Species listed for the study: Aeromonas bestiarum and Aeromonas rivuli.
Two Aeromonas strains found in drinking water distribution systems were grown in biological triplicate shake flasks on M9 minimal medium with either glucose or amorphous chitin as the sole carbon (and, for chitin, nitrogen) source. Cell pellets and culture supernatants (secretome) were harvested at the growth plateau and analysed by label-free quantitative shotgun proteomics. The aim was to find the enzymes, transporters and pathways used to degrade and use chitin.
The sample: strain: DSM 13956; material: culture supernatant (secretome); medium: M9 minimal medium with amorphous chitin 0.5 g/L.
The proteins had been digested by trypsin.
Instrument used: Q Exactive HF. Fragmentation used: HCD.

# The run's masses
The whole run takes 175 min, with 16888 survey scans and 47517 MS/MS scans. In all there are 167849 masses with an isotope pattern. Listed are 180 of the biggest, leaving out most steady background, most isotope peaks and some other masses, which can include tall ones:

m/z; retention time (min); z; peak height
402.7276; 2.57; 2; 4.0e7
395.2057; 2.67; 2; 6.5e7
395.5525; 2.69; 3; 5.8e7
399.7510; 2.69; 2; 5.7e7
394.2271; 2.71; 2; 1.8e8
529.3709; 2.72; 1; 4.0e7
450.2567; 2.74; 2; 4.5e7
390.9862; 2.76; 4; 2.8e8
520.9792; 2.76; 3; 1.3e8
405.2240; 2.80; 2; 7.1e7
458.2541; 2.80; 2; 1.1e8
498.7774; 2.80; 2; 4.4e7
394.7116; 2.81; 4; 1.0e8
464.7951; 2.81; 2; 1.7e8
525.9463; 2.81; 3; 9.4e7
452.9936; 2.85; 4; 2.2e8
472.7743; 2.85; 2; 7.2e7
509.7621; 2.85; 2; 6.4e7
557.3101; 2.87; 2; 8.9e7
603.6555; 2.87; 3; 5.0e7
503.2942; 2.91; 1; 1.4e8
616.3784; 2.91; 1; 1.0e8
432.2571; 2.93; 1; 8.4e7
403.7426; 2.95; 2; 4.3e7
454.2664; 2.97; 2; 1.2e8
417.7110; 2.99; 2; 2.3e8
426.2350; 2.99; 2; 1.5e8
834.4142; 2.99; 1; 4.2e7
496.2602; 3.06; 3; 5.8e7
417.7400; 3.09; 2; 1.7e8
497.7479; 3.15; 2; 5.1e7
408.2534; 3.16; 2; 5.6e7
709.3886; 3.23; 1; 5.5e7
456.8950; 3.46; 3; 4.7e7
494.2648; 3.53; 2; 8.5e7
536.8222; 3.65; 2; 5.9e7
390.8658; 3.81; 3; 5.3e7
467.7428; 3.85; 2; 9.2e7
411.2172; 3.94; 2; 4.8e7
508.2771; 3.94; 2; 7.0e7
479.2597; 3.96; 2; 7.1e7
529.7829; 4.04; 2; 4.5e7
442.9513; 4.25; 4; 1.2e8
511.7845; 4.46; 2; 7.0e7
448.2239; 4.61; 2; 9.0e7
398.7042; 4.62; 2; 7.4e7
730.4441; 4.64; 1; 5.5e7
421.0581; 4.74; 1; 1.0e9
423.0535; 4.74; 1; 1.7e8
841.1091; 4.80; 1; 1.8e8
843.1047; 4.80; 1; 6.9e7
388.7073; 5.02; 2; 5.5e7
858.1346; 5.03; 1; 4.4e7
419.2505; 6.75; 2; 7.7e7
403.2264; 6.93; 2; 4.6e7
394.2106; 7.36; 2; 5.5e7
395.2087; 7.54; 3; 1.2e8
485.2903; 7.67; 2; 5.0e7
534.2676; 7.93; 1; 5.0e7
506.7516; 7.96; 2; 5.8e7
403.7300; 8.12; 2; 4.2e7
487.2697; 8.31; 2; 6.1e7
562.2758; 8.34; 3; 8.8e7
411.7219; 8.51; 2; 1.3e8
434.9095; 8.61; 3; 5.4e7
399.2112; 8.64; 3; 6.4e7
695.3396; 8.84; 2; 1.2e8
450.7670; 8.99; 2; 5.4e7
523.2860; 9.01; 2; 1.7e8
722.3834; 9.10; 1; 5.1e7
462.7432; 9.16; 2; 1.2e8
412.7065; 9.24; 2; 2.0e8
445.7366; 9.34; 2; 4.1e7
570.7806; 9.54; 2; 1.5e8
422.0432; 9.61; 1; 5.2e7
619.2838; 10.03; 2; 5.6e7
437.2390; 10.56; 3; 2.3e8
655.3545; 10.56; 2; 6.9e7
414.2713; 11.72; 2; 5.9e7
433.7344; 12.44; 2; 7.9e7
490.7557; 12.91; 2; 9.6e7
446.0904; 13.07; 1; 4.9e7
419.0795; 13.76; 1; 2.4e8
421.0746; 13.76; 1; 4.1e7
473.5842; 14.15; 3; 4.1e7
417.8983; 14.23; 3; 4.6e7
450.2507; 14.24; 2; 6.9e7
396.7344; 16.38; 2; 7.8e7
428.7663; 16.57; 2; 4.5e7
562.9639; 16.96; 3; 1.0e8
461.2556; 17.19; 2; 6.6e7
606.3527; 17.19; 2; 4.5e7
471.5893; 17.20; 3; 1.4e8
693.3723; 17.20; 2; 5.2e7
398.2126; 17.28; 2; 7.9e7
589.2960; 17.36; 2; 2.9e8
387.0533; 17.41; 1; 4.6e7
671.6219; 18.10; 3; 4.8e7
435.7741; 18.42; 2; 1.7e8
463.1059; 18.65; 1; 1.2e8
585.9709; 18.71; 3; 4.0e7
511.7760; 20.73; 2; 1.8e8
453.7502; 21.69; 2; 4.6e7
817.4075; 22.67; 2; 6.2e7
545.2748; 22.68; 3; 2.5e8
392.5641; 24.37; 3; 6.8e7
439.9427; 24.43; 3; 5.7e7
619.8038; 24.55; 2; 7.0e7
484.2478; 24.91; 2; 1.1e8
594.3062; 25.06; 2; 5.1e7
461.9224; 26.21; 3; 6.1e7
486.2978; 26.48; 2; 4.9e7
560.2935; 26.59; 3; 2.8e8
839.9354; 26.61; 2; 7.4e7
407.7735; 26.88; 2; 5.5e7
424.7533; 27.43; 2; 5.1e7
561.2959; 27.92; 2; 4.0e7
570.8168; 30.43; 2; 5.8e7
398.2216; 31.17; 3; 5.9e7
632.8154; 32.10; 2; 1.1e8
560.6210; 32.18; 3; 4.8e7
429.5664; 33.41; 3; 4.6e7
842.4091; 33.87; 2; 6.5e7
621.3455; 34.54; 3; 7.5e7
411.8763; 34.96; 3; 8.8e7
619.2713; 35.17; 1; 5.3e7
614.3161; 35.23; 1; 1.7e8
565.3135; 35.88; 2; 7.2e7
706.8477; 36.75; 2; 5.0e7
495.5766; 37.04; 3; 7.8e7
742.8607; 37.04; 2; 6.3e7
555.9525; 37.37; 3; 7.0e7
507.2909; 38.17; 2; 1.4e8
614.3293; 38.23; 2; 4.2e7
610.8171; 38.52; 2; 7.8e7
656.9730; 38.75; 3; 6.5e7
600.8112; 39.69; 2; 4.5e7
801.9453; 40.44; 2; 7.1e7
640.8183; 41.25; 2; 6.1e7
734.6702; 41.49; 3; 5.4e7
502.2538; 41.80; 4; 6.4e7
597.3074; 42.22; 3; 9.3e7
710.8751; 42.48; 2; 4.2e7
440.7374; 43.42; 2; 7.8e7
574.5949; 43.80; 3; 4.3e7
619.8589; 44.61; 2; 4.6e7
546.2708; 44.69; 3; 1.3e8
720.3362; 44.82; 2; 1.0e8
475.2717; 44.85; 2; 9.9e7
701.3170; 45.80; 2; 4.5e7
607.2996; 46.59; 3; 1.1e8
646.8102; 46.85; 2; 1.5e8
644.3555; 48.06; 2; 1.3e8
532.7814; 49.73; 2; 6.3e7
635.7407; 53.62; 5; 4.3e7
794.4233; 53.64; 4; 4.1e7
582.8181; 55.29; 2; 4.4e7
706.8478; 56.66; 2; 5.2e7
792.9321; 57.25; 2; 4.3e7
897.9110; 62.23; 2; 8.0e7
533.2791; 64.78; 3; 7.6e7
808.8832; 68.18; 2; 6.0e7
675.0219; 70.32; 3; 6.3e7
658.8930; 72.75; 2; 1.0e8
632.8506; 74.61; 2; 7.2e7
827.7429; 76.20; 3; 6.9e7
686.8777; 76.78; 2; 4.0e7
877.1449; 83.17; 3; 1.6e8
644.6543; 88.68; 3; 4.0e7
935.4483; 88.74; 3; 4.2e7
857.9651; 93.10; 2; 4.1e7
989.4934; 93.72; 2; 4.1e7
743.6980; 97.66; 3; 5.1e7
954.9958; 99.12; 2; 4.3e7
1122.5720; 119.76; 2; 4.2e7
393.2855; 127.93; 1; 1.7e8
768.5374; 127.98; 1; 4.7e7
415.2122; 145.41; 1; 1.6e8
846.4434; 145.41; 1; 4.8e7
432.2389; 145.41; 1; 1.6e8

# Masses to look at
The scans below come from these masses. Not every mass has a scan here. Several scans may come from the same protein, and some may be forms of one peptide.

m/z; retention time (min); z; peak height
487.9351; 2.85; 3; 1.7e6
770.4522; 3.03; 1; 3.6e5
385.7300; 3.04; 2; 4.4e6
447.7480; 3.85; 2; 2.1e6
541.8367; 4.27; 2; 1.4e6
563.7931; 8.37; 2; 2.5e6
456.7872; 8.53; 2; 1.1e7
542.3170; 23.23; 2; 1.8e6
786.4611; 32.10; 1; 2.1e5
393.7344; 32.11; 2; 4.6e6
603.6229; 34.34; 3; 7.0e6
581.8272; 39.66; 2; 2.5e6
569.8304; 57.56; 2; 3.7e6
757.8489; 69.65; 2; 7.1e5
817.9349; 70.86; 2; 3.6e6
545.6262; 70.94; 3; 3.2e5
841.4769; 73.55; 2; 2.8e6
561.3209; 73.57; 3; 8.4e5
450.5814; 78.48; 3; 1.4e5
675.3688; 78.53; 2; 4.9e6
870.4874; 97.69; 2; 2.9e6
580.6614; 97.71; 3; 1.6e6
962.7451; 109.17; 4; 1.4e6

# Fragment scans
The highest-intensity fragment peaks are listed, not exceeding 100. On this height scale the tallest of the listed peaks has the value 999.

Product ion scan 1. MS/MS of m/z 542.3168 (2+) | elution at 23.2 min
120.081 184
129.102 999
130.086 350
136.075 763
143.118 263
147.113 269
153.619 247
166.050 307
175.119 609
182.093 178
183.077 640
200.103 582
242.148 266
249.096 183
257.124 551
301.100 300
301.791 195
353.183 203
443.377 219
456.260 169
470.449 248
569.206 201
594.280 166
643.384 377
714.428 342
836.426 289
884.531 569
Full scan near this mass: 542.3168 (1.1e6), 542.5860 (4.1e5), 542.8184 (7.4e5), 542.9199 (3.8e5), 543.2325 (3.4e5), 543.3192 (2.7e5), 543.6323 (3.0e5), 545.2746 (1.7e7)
Suggested sequence: AQGLAAVQGIR (confidence 0.90)
Source protein: Iron-sulfur cluster carrier protein (apbC, A0AAW7HXE8, Aeromonas bestiarum)
Peak labels:
175.119 → y_1
643.384 → y_6
714.428 → y_7
884.531 → y_9
200.103 → b_2
257.124 → b_3
456.260 → y_4-NH3
182.093 → b_2-H2O
183.077 → b_2-NH3
353.183 → b_4-NH3
242.148 → int. GLA

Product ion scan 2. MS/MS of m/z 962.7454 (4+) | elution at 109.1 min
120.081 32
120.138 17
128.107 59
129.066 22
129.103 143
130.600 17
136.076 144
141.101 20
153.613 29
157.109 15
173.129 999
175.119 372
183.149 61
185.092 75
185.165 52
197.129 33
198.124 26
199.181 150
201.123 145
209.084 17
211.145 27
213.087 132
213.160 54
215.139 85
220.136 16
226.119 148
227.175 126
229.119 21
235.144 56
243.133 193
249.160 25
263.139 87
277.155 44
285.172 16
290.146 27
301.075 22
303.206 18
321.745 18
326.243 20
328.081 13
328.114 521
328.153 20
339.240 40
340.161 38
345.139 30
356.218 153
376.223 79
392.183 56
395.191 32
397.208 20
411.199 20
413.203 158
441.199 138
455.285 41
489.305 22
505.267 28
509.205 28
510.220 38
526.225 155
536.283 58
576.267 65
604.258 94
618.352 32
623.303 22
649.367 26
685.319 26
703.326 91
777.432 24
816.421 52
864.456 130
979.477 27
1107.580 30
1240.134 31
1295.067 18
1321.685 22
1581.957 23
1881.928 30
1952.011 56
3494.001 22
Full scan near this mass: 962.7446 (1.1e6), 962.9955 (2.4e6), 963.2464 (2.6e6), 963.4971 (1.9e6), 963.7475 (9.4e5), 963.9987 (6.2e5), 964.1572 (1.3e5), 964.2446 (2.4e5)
Suggested sequence: SLPDDIYVIIEIPQNADPIKYEVDKDSGAIFVDR (confidence 0.90)
Source protein: Inorganic pyrophosphatase (ppa, A0AAP4JFH6, Aeromonas bestiarum)
Peak labels:
175.119 → y_1
290.146 → y_2
536.283 → y_4
649.367 → y_5
777.432 → y_7
864.456 → y_8
979.477 → y_9
1107.580 → y_10
1321.685 → y_12
1952.011 → y_17
201.123 → b_2
413.203 → b_4
157.109 → y_1-H2O
395.191 → b_4-H2O
510.220 → b_5-H2O
623.303 → b_6-H2O
173.129 → a_2
326.243 → int. VII
328.114 → int. PDD
339.240 → int. PIK
340.161 → int. PQN
356.218 → int. IIE
376.223 → int. IYV
392.183 → int. DIY
397.208 → int. ADPI
411.199 → int. PQNA
441.199 → int. LPDD
455.285 → int. VIIE
489.305 → int. IYVI
526.225 → int. PQNAD
604.258 → int. PDDIY
703.326 → int. PDDIYV
120.081 → F immonium
136.076 → Y immonium

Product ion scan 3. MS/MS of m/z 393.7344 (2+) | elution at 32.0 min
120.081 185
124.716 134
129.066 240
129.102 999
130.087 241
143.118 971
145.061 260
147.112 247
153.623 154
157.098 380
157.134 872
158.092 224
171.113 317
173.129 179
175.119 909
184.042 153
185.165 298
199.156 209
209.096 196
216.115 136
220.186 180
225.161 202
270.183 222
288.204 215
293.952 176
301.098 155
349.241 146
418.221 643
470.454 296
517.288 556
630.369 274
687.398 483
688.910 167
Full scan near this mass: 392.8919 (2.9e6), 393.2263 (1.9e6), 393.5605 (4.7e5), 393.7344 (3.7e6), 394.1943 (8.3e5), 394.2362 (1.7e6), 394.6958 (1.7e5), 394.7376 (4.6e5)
Suggested sequence: VGLVGWR (confidence 0.95)
Source protein: Aspartate-semialdehyde dehydrogenase (asd, A0ABT7Q1W8, Aeromonas bestiarum)
Peak labels:
175.119 → y_1
418.221 → y_3
517.288 → y_4
630.369 → y_5
687.398 → y_6
157.098 → b_2
270.183 → b_3
158.092 → y_1-NH3
129.102 → a_2
143.118 → int. GL-CO
171.113 → int. GL

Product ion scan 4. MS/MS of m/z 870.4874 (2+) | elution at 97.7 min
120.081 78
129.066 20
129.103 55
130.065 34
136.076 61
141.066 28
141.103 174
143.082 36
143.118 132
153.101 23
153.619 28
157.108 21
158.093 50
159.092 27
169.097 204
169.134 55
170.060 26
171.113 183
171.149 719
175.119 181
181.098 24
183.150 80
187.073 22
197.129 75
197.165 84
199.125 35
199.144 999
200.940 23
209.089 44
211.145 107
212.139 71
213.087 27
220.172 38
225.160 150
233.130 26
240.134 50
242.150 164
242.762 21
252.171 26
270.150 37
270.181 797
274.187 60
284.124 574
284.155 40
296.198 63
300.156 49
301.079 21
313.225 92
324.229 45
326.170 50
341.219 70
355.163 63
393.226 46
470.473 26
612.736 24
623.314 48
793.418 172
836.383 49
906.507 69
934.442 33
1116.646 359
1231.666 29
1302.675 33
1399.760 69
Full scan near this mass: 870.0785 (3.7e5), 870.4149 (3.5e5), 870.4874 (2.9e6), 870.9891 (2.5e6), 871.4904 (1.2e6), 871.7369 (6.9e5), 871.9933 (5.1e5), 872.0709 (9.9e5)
Suggested sequence: VVAAPADPILGLTEAFR (confidence 0.99)
Source protein: Aminotransferase (OB959_17165, A0AAW7I2M7, Aeromonas bestiarum)
Peak labels:
175.119 → y_1
393.226 → y_3
623.314 → y_5
793.418 → y_7
906.507 → y_8
1116.646 → y_10
1231.666 → y_11
1399.760 → y_13
199.144 → b_2
270.181 → b_3
341.219 → b_4
157.108 → y_1-H2O
158.093 → y_1-NH3
252.171 → b_3-H2O
171.149 → a_2
313.225 → a_4
141.103 → int. AP-CO
143.082 → int. AA
143.118 → int. VA-CO
169.097 → int. AP
171.113 → int. VA
183.150 → int. PI-CO
187.073 → int. AD
211.145 → int. PI
213.087 → int. DP
240.134 → int. AAP
242.150 → int. VAA
284.124 → int. PAD
324.229 → int. PIL
326.170 → int. DPI
355.163 → int. APAD
120.081 → F immonium

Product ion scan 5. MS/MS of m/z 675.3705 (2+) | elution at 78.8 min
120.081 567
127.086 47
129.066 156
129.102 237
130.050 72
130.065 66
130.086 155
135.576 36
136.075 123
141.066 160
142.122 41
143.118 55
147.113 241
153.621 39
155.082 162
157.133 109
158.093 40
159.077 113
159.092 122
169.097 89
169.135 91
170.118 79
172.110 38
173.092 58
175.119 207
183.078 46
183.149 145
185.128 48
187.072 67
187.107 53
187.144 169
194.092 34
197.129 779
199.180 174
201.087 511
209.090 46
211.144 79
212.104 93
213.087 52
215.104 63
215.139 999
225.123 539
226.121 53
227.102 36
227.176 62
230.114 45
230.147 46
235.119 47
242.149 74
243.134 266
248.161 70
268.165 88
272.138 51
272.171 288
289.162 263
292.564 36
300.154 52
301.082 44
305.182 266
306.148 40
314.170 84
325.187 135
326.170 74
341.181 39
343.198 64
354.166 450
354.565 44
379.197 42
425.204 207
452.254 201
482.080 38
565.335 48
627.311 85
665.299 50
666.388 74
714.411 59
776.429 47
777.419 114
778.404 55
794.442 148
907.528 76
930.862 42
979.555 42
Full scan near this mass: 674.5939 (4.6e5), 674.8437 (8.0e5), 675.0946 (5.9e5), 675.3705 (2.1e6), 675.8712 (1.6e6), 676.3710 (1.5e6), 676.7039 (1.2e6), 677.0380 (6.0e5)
Suggested sequence: ELEAIQTLFGTK (confidence 0.99)
Source protein: 3-oxoacyl-[acyl-carrier-protein] synthase 1 (fabB, A0AAP4N1E9, Aeromonas bestiarum)
Peak labels:
147.113 → y_1
248.161 → y_2
305.182 → y_3
452.254 → y_4
565.335 → y_5
666.388 → y_6
794.442 → y_7
907.528 → y_8
243.134 → b_2
129.102 → y_1-H2O
130.086 → y_1-NH3
776.429 → y_7-H2O
777.419 → y_7-NH3
225.123 → b_2-H2O
354.166 → b_3-H2O
425.204 → b_4-H2O
215.139 → a_2
141.066 → int. GT-H2O
157.133 → int. AI-CO
159.077 → int. GT
173.092 → int. EA-CO
183.078 → int. EA-H2O
185.128 → int. AI
201.087 → int. EA
212.104 → int. QT-H2O
230.114 → int. QT
242.149 → int. IQ
314.170 → int. LEA
325.187 → int. IQT-H2O
343.198 → int. IQT
120.081 → F immonium

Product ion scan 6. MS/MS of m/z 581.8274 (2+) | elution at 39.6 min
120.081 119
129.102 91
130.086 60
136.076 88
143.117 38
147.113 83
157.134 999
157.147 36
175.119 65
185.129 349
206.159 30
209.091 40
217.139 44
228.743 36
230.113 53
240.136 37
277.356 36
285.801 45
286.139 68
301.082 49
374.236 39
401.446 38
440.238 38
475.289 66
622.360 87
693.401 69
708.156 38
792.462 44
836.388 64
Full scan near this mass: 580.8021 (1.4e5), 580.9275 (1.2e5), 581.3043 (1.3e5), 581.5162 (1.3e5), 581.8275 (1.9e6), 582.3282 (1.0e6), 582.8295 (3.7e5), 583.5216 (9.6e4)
Suggested sequence: AIADVAFTQVK (confidence 0.98)
Source protein: Aminotransferase (OB959_17165, A0AAW7I2M7, Aeromonas bestiarum)
Peak labels:
147.113 → y_1
374.236 → y_3
475.289 → y_4
622.360 → y_5
693.401 → y_6
792.462 → y_7
185.129 → b_2
129.102 → y_1-H2O
130.086 → y_1-NH3
157.134 → a_2
230.113 → int. TQ
286.139 → int. ADV
120.081 → F immonium

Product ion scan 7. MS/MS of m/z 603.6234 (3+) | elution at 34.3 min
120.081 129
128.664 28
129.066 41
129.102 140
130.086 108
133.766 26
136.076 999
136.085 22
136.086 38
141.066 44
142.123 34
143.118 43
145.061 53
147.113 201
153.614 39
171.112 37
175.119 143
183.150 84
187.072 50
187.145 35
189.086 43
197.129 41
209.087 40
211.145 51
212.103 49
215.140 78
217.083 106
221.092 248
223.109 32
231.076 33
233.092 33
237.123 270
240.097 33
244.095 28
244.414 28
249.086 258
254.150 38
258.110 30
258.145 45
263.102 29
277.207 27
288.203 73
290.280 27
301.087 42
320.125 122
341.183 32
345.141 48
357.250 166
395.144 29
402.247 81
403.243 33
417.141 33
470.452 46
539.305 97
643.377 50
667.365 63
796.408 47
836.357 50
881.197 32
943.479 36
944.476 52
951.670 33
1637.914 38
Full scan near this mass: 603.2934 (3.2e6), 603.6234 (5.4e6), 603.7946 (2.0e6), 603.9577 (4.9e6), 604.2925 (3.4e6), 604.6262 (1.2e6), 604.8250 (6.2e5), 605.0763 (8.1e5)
Suggested sequence: SGITYSEQFEQHNLR (confidence 0.99)
Source protein: 3-oxoacyl-[acyl-carrier-protein] synthase 1 (fabB, A0AAP4N1E9, Aeromonas bestiarum)
Peak labels:
175.119 → y_1
288.203 → y_2
402.247 → y_3
539.305 → y_4
667.365 → y_5
796.408 → y_6
943.479 → y_7
145.061 → b_2
258.145 → b_3
341.183 → b_4-H2O
345.141 → int. SEQ
120.081 → F immonium
136.076 → Y immonium

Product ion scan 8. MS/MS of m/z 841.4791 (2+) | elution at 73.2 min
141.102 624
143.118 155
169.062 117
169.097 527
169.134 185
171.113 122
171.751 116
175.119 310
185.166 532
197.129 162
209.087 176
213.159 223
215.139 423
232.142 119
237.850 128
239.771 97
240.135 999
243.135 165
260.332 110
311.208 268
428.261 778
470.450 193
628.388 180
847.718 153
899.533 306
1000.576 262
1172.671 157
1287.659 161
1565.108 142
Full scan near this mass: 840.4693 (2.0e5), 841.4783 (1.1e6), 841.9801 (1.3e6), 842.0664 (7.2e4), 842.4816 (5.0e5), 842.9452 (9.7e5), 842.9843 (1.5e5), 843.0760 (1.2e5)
Suggested sequence: ELTPAAVTGTLSIPVGR (confidence 0.90)
Source protein: Aspartate-semialdehyde dehydrogenase (asd, A0ABT7Q1W8, Aeromonas bestiarum)
Peak labels:
175.119 → y_1
232.142 → y_2
428.261 → y_4
628.388 → y_6
899.533 → y_9
1000.576 → y_10
243.135 → b_2
215.139 → a_2
240.135 → int. PAA

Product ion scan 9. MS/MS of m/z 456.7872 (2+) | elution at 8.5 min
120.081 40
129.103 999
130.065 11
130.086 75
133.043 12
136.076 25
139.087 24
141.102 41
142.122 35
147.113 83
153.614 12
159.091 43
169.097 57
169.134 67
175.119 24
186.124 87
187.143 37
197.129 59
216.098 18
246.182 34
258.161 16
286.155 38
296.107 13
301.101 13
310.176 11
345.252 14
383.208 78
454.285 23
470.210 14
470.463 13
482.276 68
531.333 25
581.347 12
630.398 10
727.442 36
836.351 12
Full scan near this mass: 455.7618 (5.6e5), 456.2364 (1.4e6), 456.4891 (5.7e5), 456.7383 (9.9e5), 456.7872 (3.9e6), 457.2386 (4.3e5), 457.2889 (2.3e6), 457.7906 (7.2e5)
Suggested sequence: GKPVWVVK (confidence 0.98)
Source protein: Ubiquinol-cytochrome c reductase iron-sulfur subunit (petA, A0AAP4N498, Aeromonas bestiarum)
Peak labels:
147.113 → y_1
246.182 → y_2
345.252 → y_3
531.333 → y_4
630.398 → y_5
727.442 → y_6
186.124 → b_2
129.103 → y_1-H2O
130.086 → y_1-NH3
169.097 → b_2-NH3
383.208 → int. PVW
482.276 → int. PVWV
581.347 → int. PVWVV
159.091 → W immonium

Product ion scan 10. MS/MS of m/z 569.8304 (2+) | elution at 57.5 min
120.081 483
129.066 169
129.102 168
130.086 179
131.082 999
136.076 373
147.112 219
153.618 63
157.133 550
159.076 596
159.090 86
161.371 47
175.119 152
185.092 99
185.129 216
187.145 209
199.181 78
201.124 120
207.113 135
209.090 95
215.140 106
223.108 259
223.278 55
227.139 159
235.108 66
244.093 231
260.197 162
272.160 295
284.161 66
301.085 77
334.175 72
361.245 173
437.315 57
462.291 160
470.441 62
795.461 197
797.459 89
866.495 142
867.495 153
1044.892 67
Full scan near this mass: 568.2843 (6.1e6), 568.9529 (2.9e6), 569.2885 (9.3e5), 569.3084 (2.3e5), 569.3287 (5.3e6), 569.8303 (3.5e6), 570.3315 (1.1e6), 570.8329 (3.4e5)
Suggested sequence: SAIASFVTTLK as its M+1 isotope (confidence 0.99)
Source protein: Flagellar hook-associated protein 2 (fliD, A0ABT7PTT9, Aeromonas bestiarum)
Peak labels:
147.112 → y_1
260.197 → y_2
361.245 → y_3
462.291 → y_4
795.461 → y_7
866.495 → y_8
159.076 → b_2
272.160 → b_3
129.102 → y_1-H2O
130.086 → y_1-NH3
131.082 → a_2
157.133 → int. AI-CO
185.129 → int. AI
187.145 → int. TL-CO
201.124 → int. VT
207.113 → int. SF-CO
215.140 → int. TL
235.108 → int. SF
334.175 → int. SFV
120.081 → F immonium
867.495 → y_8 iso1

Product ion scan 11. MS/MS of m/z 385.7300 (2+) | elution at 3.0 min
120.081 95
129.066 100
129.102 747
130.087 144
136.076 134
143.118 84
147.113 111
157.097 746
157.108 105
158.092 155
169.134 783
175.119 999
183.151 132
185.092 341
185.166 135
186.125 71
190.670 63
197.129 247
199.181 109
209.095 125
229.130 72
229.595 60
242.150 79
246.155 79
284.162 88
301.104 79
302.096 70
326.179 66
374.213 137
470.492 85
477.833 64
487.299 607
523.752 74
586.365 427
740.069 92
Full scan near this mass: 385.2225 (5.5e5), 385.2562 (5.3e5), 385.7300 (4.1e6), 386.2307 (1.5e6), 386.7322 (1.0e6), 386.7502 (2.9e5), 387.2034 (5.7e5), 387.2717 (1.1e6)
Suggested sequence: SPVIQAR (confidence 0.99)
Source protein: NADH-quinone oxidoreductase (nuoG, A0AAW7HT20, Aeromonas bestiarum)
Peak labels:
175.119 → y_1
246.155 → y_2
374.213 → y_3
487.299 → y_4
586.365 → y_5
185.092 → b_2
284.162 → b_3
157.108 → y_1-H2O
158.092 → y_1-NH3
229.130 → y_2-NH3
157.097 → a_2
169.134 → int. PV-CO
197.129 → int. PV
242.150 → int. IQ

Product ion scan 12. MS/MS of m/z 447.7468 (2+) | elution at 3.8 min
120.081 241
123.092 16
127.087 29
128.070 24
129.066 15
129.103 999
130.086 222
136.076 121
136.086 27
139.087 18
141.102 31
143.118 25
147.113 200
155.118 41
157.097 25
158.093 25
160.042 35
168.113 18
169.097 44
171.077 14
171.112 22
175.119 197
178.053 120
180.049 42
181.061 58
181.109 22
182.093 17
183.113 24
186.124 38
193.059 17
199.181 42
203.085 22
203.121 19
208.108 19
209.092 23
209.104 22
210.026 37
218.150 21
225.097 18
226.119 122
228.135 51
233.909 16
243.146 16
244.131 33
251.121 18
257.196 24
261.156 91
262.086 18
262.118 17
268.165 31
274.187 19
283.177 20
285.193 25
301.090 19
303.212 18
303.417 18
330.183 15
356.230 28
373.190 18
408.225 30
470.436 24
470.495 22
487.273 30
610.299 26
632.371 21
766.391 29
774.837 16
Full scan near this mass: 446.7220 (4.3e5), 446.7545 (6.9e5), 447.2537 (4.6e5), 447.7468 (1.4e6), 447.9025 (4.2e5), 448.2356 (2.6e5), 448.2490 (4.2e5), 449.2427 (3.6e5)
Suggested sequence: KGVAMFNK (confidence 0.99)
Source protein: Iron-sulfur cluster carrier protein (apbC, A0AAW7HXE8, Aeromonas bestiarum)
Peak labels:
147.113 → y_1
261.156 → y_2
408.225 → y_3
610.299 → y_5
766.391 → y_7
186.124 → b_2
285.193 → b_3
356.230 → b_4
487.273 → b_5
129.103 → y_1-H2O
130.086 → y_1-NH3
243.146 → y_2-H2O
244.131 → y_2-NH3
168.113 → b_2-H2O
169.097 → b_2-NH3
268.165 → b_3-NH3
257.196 → a_3
228.135 → int. GVA
120.081 → F immonium

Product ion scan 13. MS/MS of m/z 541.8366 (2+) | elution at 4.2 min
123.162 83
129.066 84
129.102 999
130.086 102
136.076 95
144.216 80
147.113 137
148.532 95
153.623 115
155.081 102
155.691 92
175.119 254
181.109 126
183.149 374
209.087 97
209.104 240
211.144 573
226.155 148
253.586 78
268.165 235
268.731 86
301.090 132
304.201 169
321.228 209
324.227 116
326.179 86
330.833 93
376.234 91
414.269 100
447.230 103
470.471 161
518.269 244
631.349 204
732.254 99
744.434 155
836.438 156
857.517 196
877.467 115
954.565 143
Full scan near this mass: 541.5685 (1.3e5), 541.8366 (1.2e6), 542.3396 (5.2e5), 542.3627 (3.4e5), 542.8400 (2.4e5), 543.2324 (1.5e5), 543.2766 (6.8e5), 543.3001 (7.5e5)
Suggested sequence: KPLIIAGSGAR (confidence 0.99)
Source protein: NADH-quinone oxidoreductase (nuoG, A0AAW7HT20, Aeromonas bestiarum)
Peak labels:
175.119 → y_1
447.230 → y_5
518.269 → y_6
631.349 → y_7
744.434 → y_8
857.517 → y_9
954.565 → y_10
226.155 → b_2
321.228 → b_3-H2O
324.227 → int. PLI

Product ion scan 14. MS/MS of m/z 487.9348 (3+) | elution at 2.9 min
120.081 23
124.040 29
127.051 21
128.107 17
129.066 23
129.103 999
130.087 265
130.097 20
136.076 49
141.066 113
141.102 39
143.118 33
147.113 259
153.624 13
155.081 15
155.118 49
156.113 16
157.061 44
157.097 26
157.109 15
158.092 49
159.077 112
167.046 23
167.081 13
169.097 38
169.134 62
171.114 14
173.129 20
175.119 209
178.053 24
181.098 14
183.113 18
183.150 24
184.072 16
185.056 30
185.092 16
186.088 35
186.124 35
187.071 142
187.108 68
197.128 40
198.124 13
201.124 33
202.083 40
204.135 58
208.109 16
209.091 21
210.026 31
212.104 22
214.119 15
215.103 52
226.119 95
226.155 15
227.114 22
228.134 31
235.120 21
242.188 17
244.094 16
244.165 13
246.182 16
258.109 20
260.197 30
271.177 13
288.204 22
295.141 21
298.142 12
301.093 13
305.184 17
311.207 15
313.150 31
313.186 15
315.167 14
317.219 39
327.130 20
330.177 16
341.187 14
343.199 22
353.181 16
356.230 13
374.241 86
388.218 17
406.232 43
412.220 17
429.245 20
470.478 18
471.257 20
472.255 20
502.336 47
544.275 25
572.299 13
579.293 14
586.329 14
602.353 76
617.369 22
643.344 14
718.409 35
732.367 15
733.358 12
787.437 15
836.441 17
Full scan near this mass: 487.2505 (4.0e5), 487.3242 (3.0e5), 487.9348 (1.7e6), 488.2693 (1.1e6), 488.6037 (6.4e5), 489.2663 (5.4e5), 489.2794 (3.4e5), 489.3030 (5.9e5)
Suggested sequence: SNKVDVTTDKGGIK (confidence 0.99)
Source protein: Flagellar hook-associated protein 2 (fliD, A0ABT7PTT9, Aeromonas bestiarum)
Peak labels:
147.113 → y_1
260.197 → y_2
317.219 → y_3
374.241 → y_4
502.336 → y_5
617.369 → y_6
718.409 → y_7
202.083 → b_2
330.177 → b_3
429.245 → b_4
544.275 → b_5
643.344 → b_6
129.103 → y_1-H2O
130.087 → y_1-NH3
242.188 → y_2-H2O
356.230 → y_4-H2O
184.072 → b_2-H2O
185.056 → b_2-NH3
313.150 → b_3-NH3
412.220 → b_4-NH3
228.134 → int. GGI
343.199 → int. KVD
Likely co-fragmented peptide: GEANPVTGTK, charge 2, m/z 487.25; its peaks: b_2 187.071, b_3 258.109, y_3 305.184, y_4 406.232, y_6 602.353, y_8 787.437

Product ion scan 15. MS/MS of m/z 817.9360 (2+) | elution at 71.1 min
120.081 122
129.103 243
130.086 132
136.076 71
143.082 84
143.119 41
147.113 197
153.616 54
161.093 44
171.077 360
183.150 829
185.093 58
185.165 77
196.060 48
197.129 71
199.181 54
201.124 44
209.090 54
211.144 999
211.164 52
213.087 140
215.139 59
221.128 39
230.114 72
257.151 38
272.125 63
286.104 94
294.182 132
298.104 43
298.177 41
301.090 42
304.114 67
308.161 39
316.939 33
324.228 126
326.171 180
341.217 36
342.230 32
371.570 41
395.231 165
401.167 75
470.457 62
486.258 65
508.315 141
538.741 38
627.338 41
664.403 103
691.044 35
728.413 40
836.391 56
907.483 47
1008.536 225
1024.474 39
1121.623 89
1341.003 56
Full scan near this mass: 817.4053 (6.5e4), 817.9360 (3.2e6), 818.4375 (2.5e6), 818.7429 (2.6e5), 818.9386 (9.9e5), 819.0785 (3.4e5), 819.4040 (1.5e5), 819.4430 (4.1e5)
Suggested sequence: STDPLITQDGVLTFK (confidence 0.99)
Source protein: Flagellar hook-associated protein 2 (fliD, A0ABT7PTT9, Aeromonas bestiarum)
Peak labels:
147.113 → y_1
294.182 → y_2
395.231 → y_3
508.315 → y_4
664.403 → y_6
907.483 → y_8
1008.536 → y_9
1121.623 → y_10
304.114 → b_3
401.167 → b_4
627.338 → b_6
129.103 → y_1-H2O
130.086 → y_1-NH3
171.077 → b_2-H2O
286.104 → b_3-H2O
161.093 → a_2
272.125 → int. DGV
324.228 → int. PLI
326.171 → int. DPL
120.081 → F immonium

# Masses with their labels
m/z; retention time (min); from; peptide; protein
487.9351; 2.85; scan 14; SNKVDVTTDKGGIK; fliD
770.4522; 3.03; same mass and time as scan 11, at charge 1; SPVIQAR; nuoG
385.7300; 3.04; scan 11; SPVIQAR; nuoG
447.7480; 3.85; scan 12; KGVAMFNK; apbC
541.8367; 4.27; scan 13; KPLIIAGSGAR; nuoG
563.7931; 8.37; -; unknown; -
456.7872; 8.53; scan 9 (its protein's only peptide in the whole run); GKPVWVVK; petA (rests on one peptide)
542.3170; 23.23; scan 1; AQGLAAVQGIR; apbC
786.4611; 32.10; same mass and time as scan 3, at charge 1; VGLVGWR; asd
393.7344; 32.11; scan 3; VGLVGWR; asd
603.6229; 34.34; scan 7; SGITYSEQFEQHNLR; fabB
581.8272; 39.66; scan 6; AIADVAFTQVK; Aminotransferase (A0AAW7I2M7)
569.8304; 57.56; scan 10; SAIASFVTTLK as its M+1 isotope; fliD
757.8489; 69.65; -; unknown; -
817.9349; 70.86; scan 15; STDPLITQDGVLTFK; fliD
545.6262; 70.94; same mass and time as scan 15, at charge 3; STDPLITQDGVLTFK; fliD
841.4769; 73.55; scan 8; ELTPAAVTGTLSIPVGR; asd
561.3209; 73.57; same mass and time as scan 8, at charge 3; ELTPAAVTGTLSIPVGR; asd
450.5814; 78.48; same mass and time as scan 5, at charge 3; ELEAIQTLFGTK; fabB
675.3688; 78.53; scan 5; ELEAIQTLFGTK; fabB
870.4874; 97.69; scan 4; VVAAPADPILGLTEAFR; Aminotransferase (A0AAW7I2M7)
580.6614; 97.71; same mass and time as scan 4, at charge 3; VVAAPADPILGLTEAFR; Aminotransferase (A0AAW7I2M7)
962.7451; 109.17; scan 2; SLPDDIYVIIEIPQNADPIKYEVDKDSGAIFVDR; ppa

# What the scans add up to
- Scans 1 and 12: 2 peptides of Iron-sulfur cluster carrier protein (apbC, A0AAW7HXE8, Aeromonas bestiarum). These scans cover residues 86-96 and 248-255 of its 360 residues.
- Scans 3 and 8: 2 peptides of Aspartate-semialdehyde dehydrogenase (asd, A0ABT7Q1W8, Aeromonas bestiarum). These scans cover residues 4-10 and 316-332 of its 371 residues.
- Scans 4 and 6: 2 peptides of Aminotransferase (OB959_17165, A0AAW7I2M7, Aeromonas bestiarum). These scans cover residues 5-21 and 266-276 of its 396 residues.
- Scans 5 and 7: 2 peptides of 3-oxoacyl-[acyl-carrier-protein] synthase 1 (fabB, A0AAP4N1E9, Aeromonas bestiarum). These scans cover residues 31-45 and 306-317 of its 403 residues.
- Scans 10, 14 and 15: 3 peptides of Flagellar hook-associated protein 2 (fliD, A0ABT7PTT9, Aeromonas bestiarum). These scans cover residues 53-63, 120-134 and 263-276 of its 464 residues.
- Scans 11 and 13: 2 peptides of NADH-quinone oxidoreductase (nuoG, A0AAW7HT20, Aeromonas bestiarum). These scans cover residues 495-505 and 832-838 of its 912 residues.